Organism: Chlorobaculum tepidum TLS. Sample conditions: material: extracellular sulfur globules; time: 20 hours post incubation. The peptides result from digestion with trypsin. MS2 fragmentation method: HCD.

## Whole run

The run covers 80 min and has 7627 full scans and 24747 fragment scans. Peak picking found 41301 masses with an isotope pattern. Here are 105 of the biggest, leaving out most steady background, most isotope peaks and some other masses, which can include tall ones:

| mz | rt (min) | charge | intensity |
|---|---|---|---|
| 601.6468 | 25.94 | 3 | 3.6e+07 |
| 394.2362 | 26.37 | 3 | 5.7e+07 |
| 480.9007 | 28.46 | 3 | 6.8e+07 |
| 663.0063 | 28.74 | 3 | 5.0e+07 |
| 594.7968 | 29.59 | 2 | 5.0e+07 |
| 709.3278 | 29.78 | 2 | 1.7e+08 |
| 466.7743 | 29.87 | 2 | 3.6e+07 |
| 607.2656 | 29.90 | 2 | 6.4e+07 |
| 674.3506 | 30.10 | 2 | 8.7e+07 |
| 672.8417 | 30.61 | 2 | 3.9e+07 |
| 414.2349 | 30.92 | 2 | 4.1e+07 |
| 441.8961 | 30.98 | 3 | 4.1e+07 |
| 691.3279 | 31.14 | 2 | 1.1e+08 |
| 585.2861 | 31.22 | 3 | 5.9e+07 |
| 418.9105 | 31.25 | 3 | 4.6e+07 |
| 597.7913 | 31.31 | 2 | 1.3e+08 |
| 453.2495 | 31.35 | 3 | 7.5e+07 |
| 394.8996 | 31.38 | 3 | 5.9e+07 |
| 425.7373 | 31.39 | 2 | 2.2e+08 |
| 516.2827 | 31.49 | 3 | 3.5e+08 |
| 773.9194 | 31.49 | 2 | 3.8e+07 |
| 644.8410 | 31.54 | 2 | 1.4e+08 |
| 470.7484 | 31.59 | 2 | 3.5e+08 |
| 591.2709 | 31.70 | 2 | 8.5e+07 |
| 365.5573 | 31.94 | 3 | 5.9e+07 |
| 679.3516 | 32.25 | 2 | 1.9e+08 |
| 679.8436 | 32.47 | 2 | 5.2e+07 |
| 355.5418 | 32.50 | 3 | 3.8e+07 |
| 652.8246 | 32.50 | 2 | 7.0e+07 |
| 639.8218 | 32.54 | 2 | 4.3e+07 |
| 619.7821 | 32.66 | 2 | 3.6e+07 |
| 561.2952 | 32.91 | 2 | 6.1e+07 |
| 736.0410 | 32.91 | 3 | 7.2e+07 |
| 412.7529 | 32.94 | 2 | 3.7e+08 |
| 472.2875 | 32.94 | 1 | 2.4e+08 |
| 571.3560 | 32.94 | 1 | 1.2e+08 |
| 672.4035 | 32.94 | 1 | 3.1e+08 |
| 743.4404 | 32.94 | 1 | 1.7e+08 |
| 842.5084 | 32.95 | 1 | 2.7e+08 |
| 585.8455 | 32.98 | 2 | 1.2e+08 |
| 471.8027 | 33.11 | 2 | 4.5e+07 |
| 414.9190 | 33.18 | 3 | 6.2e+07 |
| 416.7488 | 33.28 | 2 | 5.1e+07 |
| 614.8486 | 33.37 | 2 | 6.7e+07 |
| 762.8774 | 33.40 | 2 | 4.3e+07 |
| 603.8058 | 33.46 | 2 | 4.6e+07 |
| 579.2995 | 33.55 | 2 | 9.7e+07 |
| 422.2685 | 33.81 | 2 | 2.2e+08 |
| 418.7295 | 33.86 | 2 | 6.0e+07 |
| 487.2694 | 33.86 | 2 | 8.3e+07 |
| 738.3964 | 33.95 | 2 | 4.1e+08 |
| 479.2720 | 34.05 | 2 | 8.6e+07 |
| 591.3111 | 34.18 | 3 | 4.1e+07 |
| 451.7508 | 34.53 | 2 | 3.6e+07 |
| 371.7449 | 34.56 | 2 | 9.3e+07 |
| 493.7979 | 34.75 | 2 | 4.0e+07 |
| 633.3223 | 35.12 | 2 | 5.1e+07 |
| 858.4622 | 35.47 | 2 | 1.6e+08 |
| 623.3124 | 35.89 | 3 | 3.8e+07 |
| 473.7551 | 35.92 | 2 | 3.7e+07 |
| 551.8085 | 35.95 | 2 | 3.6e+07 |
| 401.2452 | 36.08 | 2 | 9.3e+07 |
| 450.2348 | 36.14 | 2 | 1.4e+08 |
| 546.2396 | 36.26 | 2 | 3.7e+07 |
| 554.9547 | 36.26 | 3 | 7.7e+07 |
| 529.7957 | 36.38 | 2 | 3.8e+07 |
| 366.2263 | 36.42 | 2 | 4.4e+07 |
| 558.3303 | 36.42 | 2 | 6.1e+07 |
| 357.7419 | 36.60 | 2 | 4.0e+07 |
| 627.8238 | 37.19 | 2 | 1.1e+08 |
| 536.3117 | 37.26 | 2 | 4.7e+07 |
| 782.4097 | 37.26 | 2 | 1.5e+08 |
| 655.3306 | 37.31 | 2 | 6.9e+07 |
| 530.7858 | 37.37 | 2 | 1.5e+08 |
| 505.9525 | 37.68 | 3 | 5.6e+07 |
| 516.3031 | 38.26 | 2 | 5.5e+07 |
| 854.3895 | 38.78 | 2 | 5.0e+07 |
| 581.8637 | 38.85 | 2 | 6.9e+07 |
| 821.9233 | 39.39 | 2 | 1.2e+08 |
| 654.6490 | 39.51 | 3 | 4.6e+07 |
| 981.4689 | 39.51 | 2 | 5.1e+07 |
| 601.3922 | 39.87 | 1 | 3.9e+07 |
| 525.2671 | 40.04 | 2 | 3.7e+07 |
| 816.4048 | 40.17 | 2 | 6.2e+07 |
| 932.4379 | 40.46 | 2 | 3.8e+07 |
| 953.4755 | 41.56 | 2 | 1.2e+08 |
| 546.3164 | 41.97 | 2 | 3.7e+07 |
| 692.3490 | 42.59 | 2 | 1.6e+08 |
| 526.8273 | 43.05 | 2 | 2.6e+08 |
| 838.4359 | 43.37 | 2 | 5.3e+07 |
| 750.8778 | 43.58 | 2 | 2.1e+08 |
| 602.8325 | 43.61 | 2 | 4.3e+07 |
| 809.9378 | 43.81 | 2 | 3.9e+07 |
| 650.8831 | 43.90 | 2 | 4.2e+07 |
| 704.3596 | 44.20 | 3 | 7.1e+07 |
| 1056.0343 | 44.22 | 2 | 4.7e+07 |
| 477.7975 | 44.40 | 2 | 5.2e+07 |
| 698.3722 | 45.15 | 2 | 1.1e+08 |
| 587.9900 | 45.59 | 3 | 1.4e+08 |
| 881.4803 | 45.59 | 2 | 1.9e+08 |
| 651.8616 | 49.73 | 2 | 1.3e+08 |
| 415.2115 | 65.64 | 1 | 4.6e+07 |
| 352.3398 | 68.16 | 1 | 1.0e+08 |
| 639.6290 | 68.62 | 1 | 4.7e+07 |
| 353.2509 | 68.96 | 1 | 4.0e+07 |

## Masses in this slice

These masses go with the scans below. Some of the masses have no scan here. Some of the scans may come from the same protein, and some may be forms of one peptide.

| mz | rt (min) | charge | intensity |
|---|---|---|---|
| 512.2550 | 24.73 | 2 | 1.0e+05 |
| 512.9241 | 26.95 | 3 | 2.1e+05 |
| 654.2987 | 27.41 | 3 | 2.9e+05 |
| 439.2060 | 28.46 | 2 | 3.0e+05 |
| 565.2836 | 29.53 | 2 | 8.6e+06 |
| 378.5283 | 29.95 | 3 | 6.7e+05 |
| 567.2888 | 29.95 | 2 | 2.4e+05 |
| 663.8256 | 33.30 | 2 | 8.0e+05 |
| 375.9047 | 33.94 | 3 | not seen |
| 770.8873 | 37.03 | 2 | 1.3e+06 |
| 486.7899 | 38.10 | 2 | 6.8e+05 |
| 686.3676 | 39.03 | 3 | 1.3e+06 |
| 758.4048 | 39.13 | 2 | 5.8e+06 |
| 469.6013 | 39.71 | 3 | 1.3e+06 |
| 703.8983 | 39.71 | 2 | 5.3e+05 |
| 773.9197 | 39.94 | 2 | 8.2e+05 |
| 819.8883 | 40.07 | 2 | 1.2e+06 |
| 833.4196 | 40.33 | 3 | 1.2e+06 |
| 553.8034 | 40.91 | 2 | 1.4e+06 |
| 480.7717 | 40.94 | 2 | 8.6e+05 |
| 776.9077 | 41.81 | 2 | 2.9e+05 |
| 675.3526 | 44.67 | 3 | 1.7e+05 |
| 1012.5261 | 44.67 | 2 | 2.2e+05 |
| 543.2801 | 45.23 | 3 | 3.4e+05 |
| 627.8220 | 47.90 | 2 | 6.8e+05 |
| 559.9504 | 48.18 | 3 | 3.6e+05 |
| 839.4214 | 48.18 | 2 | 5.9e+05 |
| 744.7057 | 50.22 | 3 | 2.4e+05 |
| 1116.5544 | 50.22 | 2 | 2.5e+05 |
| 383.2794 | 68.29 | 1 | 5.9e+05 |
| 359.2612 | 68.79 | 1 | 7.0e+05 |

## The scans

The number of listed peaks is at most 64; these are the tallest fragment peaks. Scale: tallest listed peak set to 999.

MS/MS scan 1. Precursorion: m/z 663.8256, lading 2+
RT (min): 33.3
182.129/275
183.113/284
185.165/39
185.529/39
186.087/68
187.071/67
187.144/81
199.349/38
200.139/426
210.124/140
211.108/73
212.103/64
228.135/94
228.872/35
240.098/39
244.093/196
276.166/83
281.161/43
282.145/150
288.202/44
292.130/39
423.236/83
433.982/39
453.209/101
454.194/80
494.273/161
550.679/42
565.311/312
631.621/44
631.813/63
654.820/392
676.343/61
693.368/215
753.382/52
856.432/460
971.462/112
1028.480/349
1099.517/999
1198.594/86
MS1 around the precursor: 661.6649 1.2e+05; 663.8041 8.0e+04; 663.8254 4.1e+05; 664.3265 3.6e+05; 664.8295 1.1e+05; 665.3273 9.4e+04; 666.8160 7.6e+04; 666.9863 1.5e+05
Call: QVAGDYQAAFTR
Certainty: confident
Source protein: Outer membrane efflux protein, putative (CT1347, Q8KCR6)
Annotation:
- a2, 200.139
- b2-H2O, 210.124
- b2-NH3, 211.108
- b2, 228.135
- int(AGD), 244.093
- y2, 276.166
- b3-H2O, 281.161
- b3-NH3, 282.145
- int(YQ), 292.130
- y3, 423.236
- b5-H2O, 453.209
- b5-NH3, 454.194
- y4, 494.273
- y5, 565.311
- parent-H2O++, 654.820
- y6-NH3, 676.343
- y6, 693.368
- y7, 856.432
- y8, 971.462
- y9, 1028.480
- y10, 1099.517
- y11, 1198.594

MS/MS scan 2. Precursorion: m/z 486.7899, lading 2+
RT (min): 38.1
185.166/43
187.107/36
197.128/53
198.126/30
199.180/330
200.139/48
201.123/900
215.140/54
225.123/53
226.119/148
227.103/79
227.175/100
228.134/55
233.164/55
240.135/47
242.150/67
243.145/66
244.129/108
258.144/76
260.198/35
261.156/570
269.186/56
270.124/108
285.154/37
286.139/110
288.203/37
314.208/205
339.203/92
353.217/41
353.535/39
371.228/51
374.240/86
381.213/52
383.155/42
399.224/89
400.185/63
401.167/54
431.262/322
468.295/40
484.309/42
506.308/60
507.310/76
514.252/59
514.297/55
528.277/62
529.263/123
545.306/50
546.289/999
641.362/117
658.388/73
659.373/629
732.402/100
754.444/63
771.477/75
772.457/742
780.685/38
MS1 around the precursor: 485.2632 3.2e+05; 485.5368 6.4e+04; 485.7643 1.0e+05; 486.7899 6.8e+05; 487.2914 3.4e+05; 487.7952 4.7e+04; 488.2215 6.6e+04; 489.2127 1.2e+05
Call: SILLN[Deamidated]GINK
Certainty: confident
Source protein: Enolase 1 (eno1, Q8KB35)
Annotation:
- int(IL-CO), 199.180
- int(IN-CO), 200.139
- b2, 201.123
- int(IL), 227.175
- int(IN), 228.134
- y2-H2O, 243.145
- y2-NH3, 244.129
- y2, 261.156
- int(GIN), 285.154
- int(LN[Deamidated]G), 286.139
- b3, 314.208
- y3, 374.240
- int(LLN[Deamidated]G), 399.224
- int(N[Deamidated]GIN), 400.185
- y4, 431.262
- y5-NH3, 529.263
- y5, 546.289
- y6, 659.373
- y7, 772.457

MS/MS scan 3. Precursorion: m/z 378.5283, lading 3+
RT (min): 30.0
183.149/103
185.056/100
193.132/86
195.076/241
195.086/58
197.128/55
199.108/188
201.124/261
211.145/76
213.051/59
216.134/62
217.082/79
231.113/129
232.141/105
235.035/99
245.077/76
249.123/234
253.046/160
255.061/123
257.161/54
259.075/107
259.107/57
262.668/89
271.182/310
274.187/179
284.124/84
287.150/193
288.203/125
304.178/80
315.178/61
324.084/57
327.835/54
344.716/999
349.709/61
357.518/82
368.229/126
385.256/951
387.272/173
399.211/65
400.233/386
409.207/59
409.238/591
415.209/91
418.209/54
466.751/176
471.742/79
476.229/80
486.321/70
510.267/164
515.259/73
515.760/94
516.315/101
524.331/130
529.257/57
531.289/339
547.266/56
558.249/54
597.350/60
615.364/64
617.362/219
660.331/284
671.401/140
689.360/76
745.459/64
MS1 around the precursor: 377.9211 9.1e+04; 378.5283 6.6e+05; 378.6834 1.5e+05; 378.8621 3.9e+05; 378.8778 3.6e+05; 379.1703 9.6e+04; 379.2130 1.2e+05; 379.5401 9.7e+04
Call: NSDEFRPIR
Certainty: confident
Source protein: Ornithine carbamoyltransferase (argF, Q8KDE2)
Annotation:
- int(PI-CO), 183.149
- b2-NH3, 185.056
- y3++, 193.132
- int(PI), 211.145
- int(DE-CO), 217.082
- int(DE), 245.077
- y4-NH3++, 262.668
- y4++, 271.182
- y2, 288.203
- int(FR), 304.178
- y5++, 344.716
- y3-NH3, 368.229
- y3, 385.256
- y6-H2O++, 400.233
- y6++, 409.238
- y7++, 466.751
- y8++, 510.267
- y4-NH3, 524.331
- y5-NH3, 671.401

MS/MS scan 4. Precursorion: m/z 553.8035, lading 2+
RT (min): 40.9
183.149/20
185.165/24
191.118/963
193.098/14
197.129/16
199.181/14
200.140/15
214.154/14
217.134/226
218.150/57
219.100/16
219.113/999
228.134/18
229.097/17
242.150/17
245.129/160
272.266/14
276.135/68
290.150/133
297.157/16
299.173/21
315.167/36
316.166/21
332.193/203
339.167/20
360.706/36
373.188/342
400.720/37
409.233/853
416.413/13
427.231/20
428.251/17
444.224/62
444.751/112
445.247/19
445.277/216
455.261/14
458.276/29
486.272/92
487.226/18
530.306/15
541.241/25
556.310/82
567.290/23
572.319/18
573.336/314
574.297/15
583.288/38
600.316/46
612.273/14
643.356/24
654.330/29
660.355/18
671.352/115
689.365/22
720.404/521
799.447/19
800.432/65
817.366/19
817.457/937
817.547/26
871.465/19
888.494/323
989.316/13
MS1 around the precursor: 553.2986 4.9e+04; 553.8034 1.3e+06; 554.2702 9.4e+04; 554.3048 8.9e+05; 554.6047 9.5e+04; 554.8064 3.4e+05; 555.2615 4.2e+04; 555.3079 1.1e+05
Call: AFAPFQINAK
Certainty: confident
Source protein: Ornithine carbamoyltransferase (argF, Q8KDE2)
Annotation:
- a2, 191.118
- y2-H2O, 200.140
- int(QI-CO), 214.154
- int(PF-CO), 217.134
- y2, 218.150
- b2, 219.113
- int(IN), 228.134
- int(QI), 242.150
- int(PF), 245.129
- int(FQ), 276.135
- b3, 290.150
- int(INA), 299.173
- y3-NH3, 315.167
- int(FAP), 316.166
- y3, 332.193
- y6++, 360.706
- int(PFQ), 373.188
- y7-NH3++, 400.720
- y7++, 409.233
- int(QINA), 427.231
- y4-NH3, 428.251
- int(APFQ), 444.224
- y8++, 444.751
- y4, 445.277
- int(PFQI), 486.272
- y5-NH3, 556.310
- y5, 573.336
- int(PFQIN), 600.316
- int(PFQINA), 671.352
- y6, 720.404
- y7-NH3, 800.432
- y7, 817.457
- y8-NH3, 871.465
- y8, 888.494

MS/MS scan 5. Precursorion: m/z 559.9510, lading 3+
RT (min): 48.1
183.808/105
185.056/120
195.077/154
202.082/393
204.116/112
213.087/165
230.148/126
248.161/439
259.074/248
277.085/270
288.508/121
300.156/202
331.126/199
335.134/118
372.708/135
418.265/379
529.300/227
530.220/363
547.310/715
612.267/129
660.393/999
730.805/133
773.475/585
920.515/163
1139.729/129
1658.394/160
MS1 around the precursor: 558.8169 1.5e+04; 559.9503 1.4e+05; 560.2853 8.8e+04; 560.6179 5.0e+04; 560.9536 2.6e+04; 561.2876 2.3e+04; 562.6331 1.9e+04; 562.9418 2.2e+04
Call: SNEQAVEM[Oxidation]ILEGITK
Certainty: confident
Source protein: Enolase 1 (eno1, Q8KB35)
Annotation:
- b2-NH3, 185.056
- b2, 202.082
- y2-H2O, 230.148
- y2, 248.161
- int(EM[Oxidation]-H2O), 259.074
- int(EM[Oxidation]), 277.085
- int(AVE), 300.156
- b3, 331.126
- y4, 418.265
- y5-H2O, 529.300
- b5, 530.220
- y5, 547.310
- b6-NH3, 612.267
- y6, 660.393
- y7, 773.475
- y8, 920.515

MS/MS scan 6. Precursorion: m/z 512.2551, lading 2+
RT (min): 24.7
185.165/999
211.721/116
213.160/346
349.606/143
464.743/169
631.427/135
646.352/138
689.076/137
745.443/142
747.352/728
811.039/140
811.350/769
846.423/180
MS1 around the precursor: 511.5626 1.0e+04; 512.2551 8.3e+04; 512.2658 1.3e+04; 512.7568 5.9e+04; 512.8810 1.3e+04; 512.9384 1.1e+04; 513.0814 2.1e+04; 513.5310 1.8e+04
Call: LVSSDEM[Oxidation]VK
Certainty: doubtful
Source protein: Enolase 1 (eno1, Q8KB35), if the peptide is right
Annotation:
- a2, 185.165
- b2, 213.160
- y7-CH4SO, 747.352
- y7, 811.350
- y8-CH4SO, 846.423

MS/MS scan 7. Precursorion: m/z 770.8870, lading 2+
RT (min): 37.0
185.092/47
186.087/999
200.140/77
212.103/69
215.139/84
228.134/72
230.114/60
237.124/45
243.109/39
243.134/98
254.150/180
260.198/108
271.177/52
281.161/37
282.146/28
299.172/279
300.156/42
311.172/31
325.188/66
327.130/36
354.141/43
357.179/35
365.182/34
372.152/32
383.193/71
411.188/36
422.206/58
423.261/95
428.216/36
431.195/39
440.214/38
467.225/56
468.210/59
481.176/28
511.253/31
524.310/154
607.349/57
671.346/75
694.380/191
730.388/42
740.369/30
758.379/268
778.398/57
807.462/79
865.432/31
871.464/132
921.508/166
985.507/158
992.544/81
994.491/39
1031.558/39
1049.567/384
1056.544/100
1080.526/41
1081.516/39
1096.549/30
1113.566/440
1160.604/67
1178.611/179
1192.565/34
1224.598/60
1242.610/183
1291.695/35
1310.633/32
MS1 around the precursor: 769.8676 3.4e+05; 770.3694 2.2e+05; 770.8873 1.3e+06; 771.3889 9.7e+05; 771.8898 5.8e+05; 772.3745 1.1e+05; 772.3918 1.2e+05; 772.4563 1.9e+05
Call: ANLEGANLSM[Oxidation]TYLK
Certainty: confident
Source protein: Pentapeptide repeat family protein (CT2067, Q8KAT8)
Annotation:
- b2, 186.087
- int(NL-CO), 200.140
- int(LE-CO), 215.139
- int(NL), 228.134
- int(GAN), 243.109
- int(LE), 243.134
- y2, 260.198
- a3, 271.177
- b3-H2O, 281.161
- b3-NH3, 282.146
- b3, 299.172
- int(LEG), 300.156
- int(NLE), 357.179
- int(EGAN), 372.152
- b4-NH3, 411.188
- y3, 423.261
- b4, 428.216
- b5-H2O, 467.225
- b5-NH3, 468.210
- y4, 524.310
- y5-CH4SO, 607.349
- y5, 671.346
- y6-CH4SO, 694.380
- y6-H2O, 740.369
- y6, 758.379
- y7-CH4SO, 807.462
- y7, 871.464
- y8-CH4SO, 921.508
- y8, 985.507
- y9-CH4SO, 992.544
- y10-CH4SO, 1049.567
- y9, 1056.544
- y10-NH3, 1096.549
- y10, 1113.566
- y11-CH4SO, 1178.611
- y11-H2O, 1224.598
- y11, 1242.610
- y12-CH4SO, 1291.695

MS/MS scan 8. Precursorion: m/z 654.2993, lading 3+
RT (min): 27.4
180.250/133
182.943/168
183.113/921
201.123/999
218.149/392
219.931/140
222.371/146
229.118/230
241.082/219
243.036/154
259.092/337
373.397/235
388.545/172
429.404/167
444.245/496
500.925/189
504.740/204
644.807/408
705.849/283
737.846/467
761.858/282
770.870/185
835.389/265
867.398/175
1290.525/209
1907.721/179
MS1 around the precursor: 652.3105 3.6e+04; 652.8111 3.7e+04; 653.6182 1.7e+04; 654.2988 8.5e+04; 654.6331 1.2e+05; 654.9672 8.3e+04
Call: EVEEWNAM[Oxidation]RQNNPEAK
Certainty: fairly confident
Source protein: Pentapeptide repeat family protein (CT2067, Q8KAT8)
Annotation:
- a2, 201.123
- y2, 218.149
- b2, 229.118
- y4, 444.245
- y11++, 644.807
- y12-CH4SO++, 705.849
- y12++, 737.846

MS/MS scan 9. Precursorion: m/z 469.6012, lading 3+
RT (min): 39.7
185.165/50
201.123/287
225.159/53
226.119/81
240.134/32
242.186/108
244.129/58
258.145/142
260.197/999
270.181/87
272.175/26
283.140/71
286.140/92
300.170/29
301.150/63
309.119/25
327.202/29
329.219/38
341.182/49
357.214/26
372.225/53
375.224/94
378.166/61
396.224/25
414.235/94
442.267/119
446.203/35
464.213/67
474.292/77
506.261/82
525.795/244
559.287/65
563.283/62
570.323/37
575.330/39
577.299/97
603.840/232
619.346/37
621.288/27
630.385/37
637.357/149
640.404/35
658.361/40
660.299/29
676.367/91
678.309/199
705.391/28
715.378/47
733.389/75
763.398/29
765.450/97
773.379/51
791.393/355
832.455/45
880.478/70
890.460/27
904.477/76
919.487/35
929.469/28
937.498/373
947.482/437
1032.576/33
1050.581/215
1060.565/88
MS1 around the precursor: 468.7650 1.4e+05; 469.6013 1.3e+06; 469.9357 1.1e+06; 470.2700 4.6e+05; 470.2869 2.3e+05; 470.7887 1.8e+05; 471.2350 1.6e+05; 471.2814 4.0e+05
Call: SLGVLGDKYVDIK
Certainty: confident
Source protein: VpsC protein (vpsC, Q8KFK1)
Annotation:
- b2, 201.123
- b3-H2O, 240.134
- y2-H2O, 242.186
- int(DK), 244.129
- b3, 258.145
- y2, 260.197
- int(LGV), 270.181
- int(LGD), 286.140
- int(GDK), 301.150
- int(GVLG), 327.202
- a4, 329.219
- b4, 357.214
- y3, 375.224
- int(YVD), 378.166
- int(LGDK), 414.235
- int(GDKY), 464.213
- y4, 474.292
- int(DKYV), 506.261
- y9++, 525.795
- y10++, 575.330
- y11++, 603.840
- y5-H2O, 619.346
- y5, 637.357
- y6, 765.450
- y7, 880.478
- y8-H2O, 919.487
- y8, 937.498
- b10, 1032.576
- y9, 1050.581

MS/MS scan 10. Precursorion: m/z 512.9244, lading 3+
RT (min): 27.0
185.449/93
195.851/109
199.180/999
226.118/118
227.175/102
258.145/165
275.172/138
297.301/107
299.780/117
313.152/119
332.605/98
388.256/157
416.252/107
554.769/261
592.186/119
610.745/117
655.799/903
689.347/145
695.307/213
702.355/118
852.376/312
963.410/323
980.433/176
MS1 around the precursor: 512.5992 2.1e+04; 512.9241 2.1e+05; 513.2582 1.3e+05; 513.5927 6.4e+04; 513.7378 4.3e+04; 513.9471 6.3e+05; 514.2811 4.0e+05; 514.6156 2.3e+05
Call: LISDKQM[Dioxidation]GEDLQK
Certainty: fairly confident
Source protein: VpsC protein (vpsC, Q8KFK1)
Annotation:
- a2, 199.180
- b2, 227.175
- y2-NH3, 258.145
- y2, 275.172
- y3, 388.256
- y9++, 554.769
- y11++, 655.799
- y6, 689.347
- y7, 852.376
- y8-NH3, 963.410
- y8, 980.433

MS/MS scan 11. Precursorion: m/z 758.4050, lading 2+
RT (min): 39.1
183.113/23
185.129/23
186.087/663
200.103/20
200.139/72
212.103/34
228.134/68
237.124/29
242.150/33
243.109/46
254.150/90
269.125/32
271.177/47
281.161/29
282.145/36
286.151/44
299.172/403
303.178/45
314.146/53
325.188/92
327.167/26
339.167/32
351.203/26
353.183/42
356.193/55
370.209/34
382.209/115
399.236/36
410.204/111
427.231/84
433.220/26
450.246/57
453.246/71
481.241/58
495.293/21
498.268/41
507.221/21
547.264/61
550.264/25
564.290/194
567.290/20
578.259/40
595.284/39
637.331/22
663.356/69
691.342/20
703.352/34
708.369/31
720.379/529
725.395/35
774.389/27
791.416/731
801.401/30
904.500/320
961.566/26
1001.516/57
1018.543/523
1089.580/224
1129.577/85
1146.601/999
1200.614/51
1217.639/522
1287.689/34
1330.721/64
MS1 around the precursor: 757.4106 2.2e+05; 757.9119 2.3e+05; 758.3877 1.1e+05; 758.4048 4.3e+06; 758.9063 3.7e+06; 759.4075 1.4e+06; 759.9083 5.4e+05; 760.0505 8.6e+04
Call: ANLAGANLAGVNFQR
Certainty: confident
Source protein: Pentapeptide repeat family protein (CT2067, Q8KAT8)
Annotation:
- int(LA), 185.129
- b2, 186.087
- int(AGA), 200.103
- int(NL-CO), 200.139
- int(NL), 228.134
- int(LAG), 242.150
- int(GAN), 243.109
- a3, 271.177
- b3-H2O, 281.161
- b3-NH3, 282.145
- y2-NH3, 286.151
- b3, 299.172
- y2, 303.178
- int(AGAN), 314.146
- b4-NH3, 353.183
- int(NLAG), 356.193
- b4, 370.209
- a5, 399.236
- b5-NH3, 410.204
- b5, 427.231
- y3-NH3, 433.220
- y3, 450.246
- b6-NH3, 481.241
- b6, 498.268
- y4-NH3, 547.264
- y4, 564.290
- b7-NH3, 595.284
- y5, 663.356
- y6-NH3, 703.352
- b8-NH3, 708.369
- y6, 720.379
- b8, 725.395
- y7-NH3, 774.389
- y7, 791.416
- y8, 904.500
- y9-NH3, 1001.516
- y9, 1018.543
- y10, 1089.580
- y11-NH3, 1129.577
- y11, 1146.601
- y12-NH3, 1200.614
- y12, 1217.639
- y13, 1330.721

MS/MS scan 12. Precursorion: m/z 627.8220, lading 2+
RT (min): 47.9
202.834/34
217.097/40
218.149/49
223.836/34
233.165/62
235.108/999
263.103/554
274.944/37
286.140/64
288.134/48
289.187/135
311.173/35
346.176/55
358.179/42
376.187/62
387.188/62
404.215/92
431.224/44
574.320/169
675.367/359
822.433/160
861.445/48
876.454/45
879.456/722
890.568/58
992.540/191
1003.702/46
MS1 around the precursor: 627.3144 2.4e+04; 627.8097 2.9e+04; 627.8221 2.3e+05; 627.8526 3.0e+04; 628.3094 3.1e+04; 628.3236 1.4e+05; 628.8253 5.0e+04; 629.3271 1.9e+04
Call: DFLGFTGLDAAK
Certainty: confident
Source protein: Ornithine carbamoyltransferase (argF, Q8KDE2)
Annotation:
- y2, 218.149
- a2, 235.108
- b2, 263.103
- int(GLD), 286.140
- y3, 289.187
- b3-H2O, 358.179
- b3, 376.187
- y4-NH3, 387.188
- y4, 404.215
- y9-H2O++, 431.224
- y6, 574.320
- y7, 675.367
- y8, 822.433
- y9-H2O, 861.445
- y9, 879.456
- y10, 992.540

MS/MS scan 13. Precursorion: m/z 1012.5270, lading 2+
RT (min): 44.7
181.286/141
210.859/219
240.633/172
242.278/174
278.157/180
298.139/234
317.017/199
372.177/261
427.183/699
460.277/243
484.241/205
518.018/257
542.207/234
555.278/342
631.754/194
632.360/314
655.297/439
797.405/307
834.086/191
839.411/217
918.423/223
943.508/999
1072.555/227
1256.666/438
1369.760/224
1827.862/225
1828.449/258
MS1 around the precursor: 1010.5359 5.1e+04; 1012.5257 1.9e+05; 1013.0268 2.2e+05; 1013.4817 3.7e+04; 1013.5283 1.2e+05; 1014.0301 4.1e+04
Call: IDPAEEIALEPVDTAAIEK
Certainty: fairly confident
Source protein: Outer membrane efflux protein, putative (CT1347, Q8KCR6)
Annotation:
- int(PAE), 298.139
- int(EEI), 372.177
- int(PAEE), 427.183
- y4, 460.277
- int(PVDTA), 484.241
- int(PVDTAA), 555.278
- y6, 632.360
- b6, 655.297
- b8, 839.411
- y9, 943.508
- y10, 1072.555
- y12, 1256.666
- y13, 1369.760

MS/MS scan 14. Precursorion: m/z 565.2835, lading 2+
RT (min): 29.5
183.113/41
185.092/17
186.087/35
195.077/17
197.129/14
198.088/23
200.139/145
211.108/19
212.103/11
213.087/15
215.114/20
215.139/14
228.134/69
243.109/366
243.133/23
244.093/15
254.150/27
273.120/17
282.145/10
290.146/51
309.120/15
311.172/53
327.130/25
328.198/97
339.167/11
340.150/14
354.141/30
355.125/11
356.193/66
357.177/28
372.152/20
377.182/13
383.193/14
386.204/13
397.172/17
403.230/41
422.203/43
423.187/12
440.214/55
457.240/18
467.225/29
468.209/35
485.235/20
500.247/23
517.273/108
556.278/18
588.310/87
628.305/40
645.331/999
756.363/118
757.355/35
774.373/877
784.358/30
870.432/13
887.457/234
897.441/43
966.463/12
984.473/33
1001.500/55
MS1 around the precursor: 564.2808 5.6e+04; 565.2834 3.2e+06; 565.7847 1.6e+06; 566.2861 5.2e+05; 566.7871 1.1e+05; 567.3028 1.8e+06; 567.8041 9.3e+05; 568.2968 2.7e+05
Call: GANLEGANLDR
Certainty: confident
Source protein: Pentapeptide repeat family protein (CT2067, Q8KAT8)
Annotation:
- int(AN), 186.087
- int(NL-CO), 200.139
- a3, 215.114
- int(LE-CO), 215.139
- int(NL), 228.134
- b3, 243.109
- int(LE), 243.133
- y2-NH3, 273.120
- y2, 290.146
- a4, 328.198
- b4-NH3, 339.167
- b4, 356.193
- int(NLE), 357.177
- int(EGAN), 372.152
- y3-NH3, 386.204
- y3, 403.230
- a5, 457.240
- b5-H2O, 467.225
- b5-NH3, 468.209
- b5, 485.235
- y4-NH3, 500.247
- y4, 517.273
- parent-H2O++, 556.278
- y5, 588.310
- y6-NH3, 628.305
- y6, 645.331
- y7-H2O, 756.363
- y7-NH3, 757.355
- y7, 774.373
- y8-NH3, 870.432
- y8, 887.457
- y9-NH3, 984.473
- y9, 1001.500

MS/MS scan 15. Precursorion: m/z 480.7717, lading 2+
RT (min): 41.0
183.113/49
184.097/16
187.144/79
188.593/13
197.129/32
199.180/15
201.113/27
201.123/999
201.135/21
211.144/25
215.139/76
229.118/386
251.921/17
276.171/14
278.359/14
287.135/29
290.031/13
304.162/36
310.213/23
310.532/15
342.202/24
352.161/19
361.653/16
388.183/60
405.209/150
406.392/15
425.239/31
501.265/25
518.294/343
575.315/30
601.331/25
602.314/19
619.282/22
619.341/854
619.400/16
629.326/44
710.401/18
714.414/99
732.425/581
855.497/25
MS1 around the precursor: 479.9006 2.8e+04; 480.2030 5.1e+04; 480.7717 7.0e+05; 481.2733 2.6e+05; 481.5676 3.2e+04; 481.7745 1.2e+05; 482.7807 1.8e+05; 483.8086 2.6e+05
Call: DLLTLTER
Certainty: confident
Source protein: Outer membrane efflux protein, putative (CT1347, Q8KCR6)
Annotation:
- int(LT-CO), 187.144
- int(LT-H2O), 197.129
- a2, 201.123
- int(LT), 215.139
- b2, 229.118
- y2-NH3, 287.135
- y2, 304.162
- b3, 342.202
- y3-NH3, 388.183
- y3, 405.209
- b4-H2O, 425.239
- y4-NH3, 501.265
- y4, 518.294
- y5-H2O, 601.331
- y5-NH3, 602.314
- y5, 619.341
- y6-H2O, 714.414
- y6, 732.425

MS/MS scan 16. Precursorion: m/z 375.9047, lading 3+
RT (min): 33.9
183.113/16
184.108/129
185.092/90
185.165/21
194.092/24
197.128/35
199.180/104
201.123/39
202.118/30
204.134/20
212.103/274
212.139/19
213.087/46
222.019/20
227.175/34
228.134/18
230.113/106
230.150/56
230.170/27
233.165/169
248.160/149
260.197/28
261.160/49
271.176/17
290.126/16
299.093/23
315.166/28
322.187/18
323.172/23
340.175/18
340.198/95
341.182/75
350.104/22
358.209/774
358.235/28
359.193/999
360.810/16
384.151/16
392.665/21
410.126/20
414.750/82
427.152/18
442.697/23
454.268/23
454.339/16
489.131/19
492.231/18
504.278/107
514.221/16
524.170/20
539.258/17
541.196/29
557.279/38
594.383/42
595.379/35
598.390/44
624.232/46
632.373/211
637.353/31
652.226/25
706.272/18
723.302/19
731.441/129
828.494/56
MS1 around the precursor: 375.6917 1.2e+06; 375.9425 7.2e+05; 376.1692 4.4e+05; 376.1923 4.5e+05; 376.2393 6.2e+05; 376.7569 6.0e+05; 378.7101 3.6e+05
Call: LIAPVKESLR
Certainty: confident
Source protein: Glycosyl transferase, group 1 family protein (CT0839, Q8KE51)
Annotation:
- a2, 199.180
- b2, 227.175
- y2-NH3, 271.176
- y3-NH3, 358.209
- y7++, 414.750
- int(PVKE), 454.268
- y4, 504.278
- y5, 632.373
- y6, 731.441
- y7, 828.494

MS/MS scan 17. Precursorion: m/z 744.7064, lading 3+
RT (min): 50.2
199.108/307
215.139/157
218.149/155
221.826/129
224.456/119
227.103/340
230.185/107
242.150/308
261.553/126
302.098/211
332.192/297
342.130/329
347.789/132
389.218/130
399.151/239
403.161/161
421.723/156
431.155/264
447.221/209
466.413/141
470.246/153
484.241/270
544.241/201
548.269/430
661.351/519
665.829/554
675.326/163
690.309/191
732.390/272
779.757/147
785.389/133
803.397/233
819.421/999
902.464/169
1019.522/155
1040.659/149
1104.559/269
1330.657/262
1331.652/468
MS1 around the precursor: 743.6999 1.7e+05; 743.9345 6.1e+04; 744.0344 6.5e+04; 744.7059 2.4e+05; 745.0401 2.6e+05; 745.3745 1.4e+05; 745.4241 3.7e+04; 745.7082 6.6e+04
Call: EGDFIQLVPEDGLSALTDNAK
Certainty: confident
Source protein: VpsC protein (vpsC, Q8KFK1)
Annotation:
- int(PE-CO), 199.108
- int(LT), 215.139
- y2, 218.149
- int(PE), 227.103
- int(IQ), 242.150
- b3, 302.098
- y3, 332.192
- int(PED), 342.130
- int(FIQ), 389.218
- int(PEDG), 399.151
- b4-H2O, 431.155
- y4, 447.221
- b5-H2O, 544.241
- y5, 548.269
- y6, 661.351
- y13++, 665.829
- b6, 690.309
- y7, 732.390
- b7-H2O, 785.389
- b7, 803.397
- y8, 819.421
- b8, 902.464
- y11, 1104.559
- y13, 1330.657

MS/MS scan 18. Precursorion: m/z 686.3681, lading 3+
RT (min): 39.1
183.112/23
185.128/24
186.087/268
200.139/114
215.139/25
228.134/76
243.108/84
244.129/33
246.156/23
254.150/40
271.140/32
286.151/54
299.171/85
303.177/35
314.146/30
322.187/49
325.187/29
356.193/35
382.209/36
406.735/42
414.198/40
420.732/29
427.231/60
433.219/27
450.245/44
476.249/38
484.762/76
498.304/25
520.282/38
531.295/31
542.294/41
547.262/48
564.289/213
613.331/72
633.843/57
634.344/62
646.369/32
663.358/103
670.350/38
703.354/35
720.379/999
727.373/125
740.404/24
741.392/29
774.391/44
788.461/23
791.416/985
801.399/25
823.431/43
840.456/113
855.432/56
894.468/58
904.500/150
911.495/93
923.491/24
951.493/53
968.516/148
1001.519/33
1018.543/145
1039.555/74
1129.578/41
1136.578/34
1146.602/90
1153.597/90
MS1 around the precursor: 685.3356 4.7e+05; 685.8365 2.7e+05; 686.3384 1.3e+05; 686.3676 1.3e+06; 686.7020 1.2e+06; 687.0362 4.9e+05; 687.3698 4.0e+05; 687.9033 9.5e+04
Relative to scan 11, the neutral mass is about 541.29 Da heavier. Recurring here: that scan's y3, y4, y5, y6, y7, y8, y9 and y11. Moved by the same mass: that scan's b4 to 911.495 (b9 here), b5 to 968.516 (b10 here), b6 to 1039.555 (b11 here).
Call: ANLDKANLAGANLAGVNFQR
Certainty: confident
Source protein: Pentapeptide repeat family protein (CT2067, Q8KAT8)
Annotation:
- int(LA), 185.128
- b2, 186.087
- int(KA), 200.139
- int(NL), 228.134
- int(GAN), 243.108
- int(DK), 244.129
- int(GVN), 271.140
- y2-NH3, 286.151
- b3, 299.171
- y2, 303.177
- int(AGAN), 314.146
- int(NLAG), 356.193
- b4, 414.198
- b8++, 420.732
- y3-NH3, 433.219
- y3, 450.245
- b10-NH3++, 476.249
- b10++, 484.762
- b11++, 520.282
- b5, 542.294
- y4-NH3, 547.262
- y4, 564.289
- b6, 613.331
- b13++, 633.843
- b13++ iso1, 634.344
- y5, 663.358
- y6-NH3, 703.354
- y6, 720.379
- b7, 727.373
- y7-NH3, 774.391
- y7, 791.416
- b8-NH3, 823.431
- b8, 840.456
- b9-NH3, 894.468
- y8, 904.500
- b9, 911.495
- b10-NH3, 951.493
- b10, 968.516
- y9-NH3, 1001.519
- y9, 1018.543
- b11, 1039.555
- y11-NH3, 1129.578
- b12-NH3, 1136.578
- y11, 1146.602
- b12, 1153.597

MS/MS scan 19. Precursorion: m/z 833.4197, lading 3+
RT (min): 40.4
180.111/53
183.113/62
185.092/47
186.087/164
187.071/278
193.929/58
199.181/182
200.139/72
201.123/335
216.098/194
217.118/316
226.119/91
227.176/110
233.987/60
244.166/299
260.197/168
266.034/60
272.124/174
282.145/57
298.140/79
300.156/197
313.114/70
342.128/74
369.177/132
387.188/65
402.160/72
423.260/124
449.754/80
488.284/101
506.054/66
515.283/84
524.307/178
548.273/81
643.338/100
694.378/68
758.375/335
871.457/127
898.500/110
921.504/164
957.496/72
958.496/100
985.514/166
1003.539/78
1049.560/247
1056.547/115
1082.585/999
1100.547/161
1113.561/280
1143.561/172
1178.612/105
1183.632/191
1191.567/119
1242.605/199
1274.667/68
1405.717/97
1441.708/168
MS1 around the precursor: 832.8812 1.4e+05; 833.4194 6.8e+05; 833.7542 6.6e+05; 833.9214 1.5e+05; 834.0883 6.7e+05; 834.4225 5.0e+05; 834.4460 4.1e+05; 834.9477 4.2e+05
Against scan 7, the neutral mass is about 957.48 Da heavier. The peaks in common include scan 7's y2, y3, y4, y6, y7, y9, y10 and y11. Moved by the same mass: that scan's b2 to 1143.561 (b12 here).
Call: ADLSGASLDKANLEGANLSM[Oxidation]TYLK
Certainty: confident
Source protein: Pentapeptide repeat family protein (CT2067, Q8KAT8)
Annotation:
- b2, 187.071
- int(SGA), 216.098
- y2, 260.197
- b3-H2O, 282.145
- b3, 300.156
- b4-H2O, 369.177
- b4, 387.188
- y3, 423.260
- y4, 524.307
- y10-H2O++, 548.273
- y6-CH4SO, 694.378
- y6, 758.375
- y7, 871.457
- y8-CH4SO, 921.504
- y10-CH4SO, 1049.560
- y9, 1056.547
- y10, 1113.561
- b12, 1143.561
- y11-CH4SO, 1178.612
- y11, 1242.605

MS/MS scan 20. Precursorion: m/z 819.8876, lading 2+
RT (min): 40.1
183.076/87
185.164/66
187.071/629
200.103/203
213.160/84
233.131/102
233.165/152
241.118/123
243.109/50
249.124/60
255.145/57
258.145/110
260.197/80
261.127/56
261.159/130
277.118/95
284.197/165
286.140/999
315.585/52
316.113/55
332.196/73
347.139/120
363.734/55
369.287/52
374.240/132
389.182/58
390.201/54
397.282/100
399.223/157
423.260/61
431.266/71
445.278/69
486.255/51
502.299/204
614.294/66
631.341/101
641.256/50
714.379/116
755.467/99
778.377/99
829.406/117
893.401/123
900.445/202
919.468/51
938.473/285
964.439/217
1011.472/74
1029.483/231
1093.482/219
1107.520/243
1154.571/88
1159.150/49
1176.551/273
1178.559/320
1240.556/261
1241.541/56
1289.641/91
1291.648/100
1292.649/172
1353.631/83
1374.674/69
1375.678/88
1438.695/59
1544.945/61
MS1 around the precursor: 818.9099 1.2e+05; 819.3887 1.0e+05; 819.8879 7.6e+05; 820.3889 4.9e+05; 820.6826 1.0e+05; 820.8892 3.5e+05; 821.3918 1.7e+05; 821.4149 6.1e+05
Call: DAVLFEADM[Oxidation]EGANLK
Certainty: confident
Source protein: Pentapeptide repeat family protein (CT2067, Q8KAT8)
Annotation:
- int(VL-CO), 185.164
- b2, 187.071
- int(VL), 213.160
- int(LF-CO), 233.165
- int(GAN), 243.109
- int(FE-CO), 249.124
- a3, 258.145
- y2, 260.197
- int(LF), 261.159
- int(FE), 277.118
- int(AVL), 284.197
- b3, 286.140
- int(EAD), 316.113
- y3, 374.240
- int(LFE), 390.201
- b4, 399.223
- int(AVLF), 431.266
- y4, 445.278
- y5, 502.299
- y6, 631.341
- y7-CH4SO, 714.379
- y7, 778.377
- y8-CH4SO, 829.406
- y8, 893.401
- y9-CH4SO, 900.445
- y9, 964.439
- y10-CH4SO, 1029.483
- y10, 1093.482
- y11-CH4SO, 1176.551
- y11, 1240.556
- y12-CH4SO, 1289.641
- y12, 1353.631

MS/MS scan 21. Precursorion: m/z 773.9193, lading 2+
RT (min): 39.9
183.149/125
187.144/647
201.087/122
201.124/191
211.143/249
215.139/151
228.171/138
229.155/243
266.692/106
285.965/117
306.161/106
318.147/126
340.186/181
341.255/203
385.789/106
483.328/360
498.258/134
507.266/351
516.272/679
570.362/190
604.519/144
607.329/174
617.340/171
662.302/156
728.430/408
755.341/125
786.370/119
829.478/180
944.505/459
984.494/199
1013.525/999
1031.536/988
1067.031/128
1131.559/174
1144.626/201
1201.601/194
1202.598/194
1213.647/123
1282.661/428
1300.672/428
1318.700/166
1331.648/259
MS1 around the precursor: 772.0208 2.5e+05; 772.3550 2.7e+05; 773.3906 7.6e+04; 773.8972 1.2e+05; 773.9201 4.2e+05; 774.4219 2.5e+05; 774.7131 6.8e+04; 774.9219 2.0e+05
Call: KVIAASSATDSLSSLP
Certainty: confident
Source protein: Glycosyl transferase, group 1 family protein (CT0839, Q8KE51)
Annotation:
- int(SL), 201.124
- b2-NH3, 211.143
- b2, 228.171
- y2, 229.155
- b3, 341.255
- b5, 483.328
- b11-H2O++, 507.266
- b11++, 516.272
- b6, 570.362
- b13-H2O++, 607.329
- b8, 728.430
- b9, 829.478
- b10, 944.505
- b11-H2O, 1013.525
- b11, 1031.536
- b12, 1144.626
- b13-H2O, 1213.647
- b14-H2O, 1300.672

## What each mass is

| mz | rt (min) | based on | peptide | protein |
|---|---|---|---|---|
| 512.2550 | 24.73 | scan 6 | LVSSDEM[Oxidation]VK (only a guess) | eno1, if the peptide is right |
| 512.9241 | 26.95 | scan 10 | LISDKQM[Dioxidation]GEDLQK | vpsC |
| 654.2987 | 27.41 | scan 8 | EVEEWNAM[Oxidation]RQNNPEAK | Pentapeptide repeat family protein (Q8KAT8) |
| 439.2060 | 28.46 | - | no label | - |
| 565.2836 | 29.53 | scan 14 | GANLEGANLDR | Pentapeptide repeat family protein (Q8KAT8) |
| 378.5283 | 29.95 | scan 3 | NSDEFRPIR | argF |
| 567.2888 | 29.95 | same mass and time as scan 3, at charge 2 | NSDEFRPIR | argF |
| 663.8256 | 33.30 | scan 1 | QVAGDYQAAFTR | Outer membrane efflux protein, putative (Q8KCR6) |
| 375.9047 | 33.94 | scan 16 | LIAPVKESLR | Glycosyl transferase, group 1 family protein (Q8KE51) |
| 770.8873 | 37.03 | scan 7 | ANLEGANLSM[Oxidation]TYLK | Pentapeptide repeat family protein (Q8KAT8) |
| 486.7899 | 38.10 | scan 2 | SILLN[Deamidated]GINK | eno1 |
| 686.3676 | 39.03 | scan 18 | ANLDKANLAGANLAGVNFQR | Pentapeptide repeat family protein (Q8KAT8) |
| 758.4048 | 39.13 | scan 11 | ANLAGANLAGVNFQR | Pentapeptide repeat family protein (Q8KAT8) |
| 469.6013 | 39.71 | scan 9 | SLGVLGDKYVDIK | vpsC |
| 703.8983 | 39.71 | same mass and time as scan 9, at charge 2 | SLGVLGDKYVDIK | vpsC |
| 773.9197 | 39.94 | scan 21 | KVIAASSATDSLSSLP | Glycosyl transferase, group 1 family protein (Q8KE51) |
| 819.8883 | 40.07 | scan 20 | DAVLFEADM[Oxidation]EGANLK | Pentapeptide repeat family protein (Q8KAT8) |
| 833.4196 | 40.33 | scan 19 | ADLSGASLDKANLEGANLSM[Oxidation]TYLK | Pentapeptide repeat family protein (Q8KAT8) |
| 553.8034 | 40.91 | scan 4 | AFAPFQINAK | argF |
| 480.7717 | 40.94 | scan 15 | DLLTLTER | Outer membrane efflux protein, putative (Q8KCR6) |
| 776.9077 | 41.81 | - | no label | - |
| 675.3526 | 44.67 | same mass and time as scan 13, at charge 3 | IDPAEEIALEPVDTAAIEK | Outer membrane efflux protein, putative (Q8KCR6) |
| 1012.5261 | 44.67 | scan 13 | IDPAEEIALEPVDTAAIEK | Outer membrane efflux protein, putative (Q8KCR6) |
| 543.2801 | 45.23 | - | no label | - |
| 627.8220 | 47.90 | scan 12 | DFLGFTGLDAAK | argF |
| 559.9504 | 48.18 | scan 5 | SNEQAVEM[Oxidation]ILEGITK | eno1 |
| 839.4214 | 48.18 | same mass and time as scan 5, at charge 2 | SNEQAVEM[Oxidation]ILEGITK | eno1 |
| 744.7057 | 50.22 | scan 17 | EGDFIQLVPEDGLSALTDNAK | vpsC |
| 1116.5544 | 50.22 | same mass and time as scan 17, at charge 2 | EGDFIQLVPEDGLSALTDNAK | vpsC |
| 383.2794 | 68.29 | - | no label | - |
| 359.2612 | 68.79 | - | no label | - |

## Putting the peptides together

- Scans 1, 13 and 15: 3 peptides of Outer membrane efflux protein, putative (CT1347, Q8KCR6). These scans cover residues 181-188, 234-252 and 385-396 of its 473 residues.
- Scans 2 and 5: 2 peptides of Enolase 1 (eno1, Q8KB35). These scans cover residues 213-227 and 320-328 of its 427 residues. Scan 6 may belong here too.
- Scans 3, 4 and 12: 3 peptides of Ornithine carbamoyltransferase (argF, Q8KDE2). These scans cover residues 14-25, 45-53 and 252-261 of its 338 residues.
- Scans 7, 8, 11, 14, 18, 19 and 20: 7 peptides of Pentapeptide repeat family protein (CT2067, Q8KAT8). These scans cover residues 78-101, 157-171, 259-274, 305-324 and 334-344 of its 439 residues.
- Scans 9, 10 and 17: 3 peptides of VpsC protein (vpsC, Q8KFK1). These scans cover residues 109-121, 130-150 and 173-185 of its 292 residues.
- Scans 16 and 21: 2 peptides of Glycosyl transferase, group 1 family protein (CT0839, Q8KE51). These scans cover residues 56-65 and 341-356 of its 356 residues.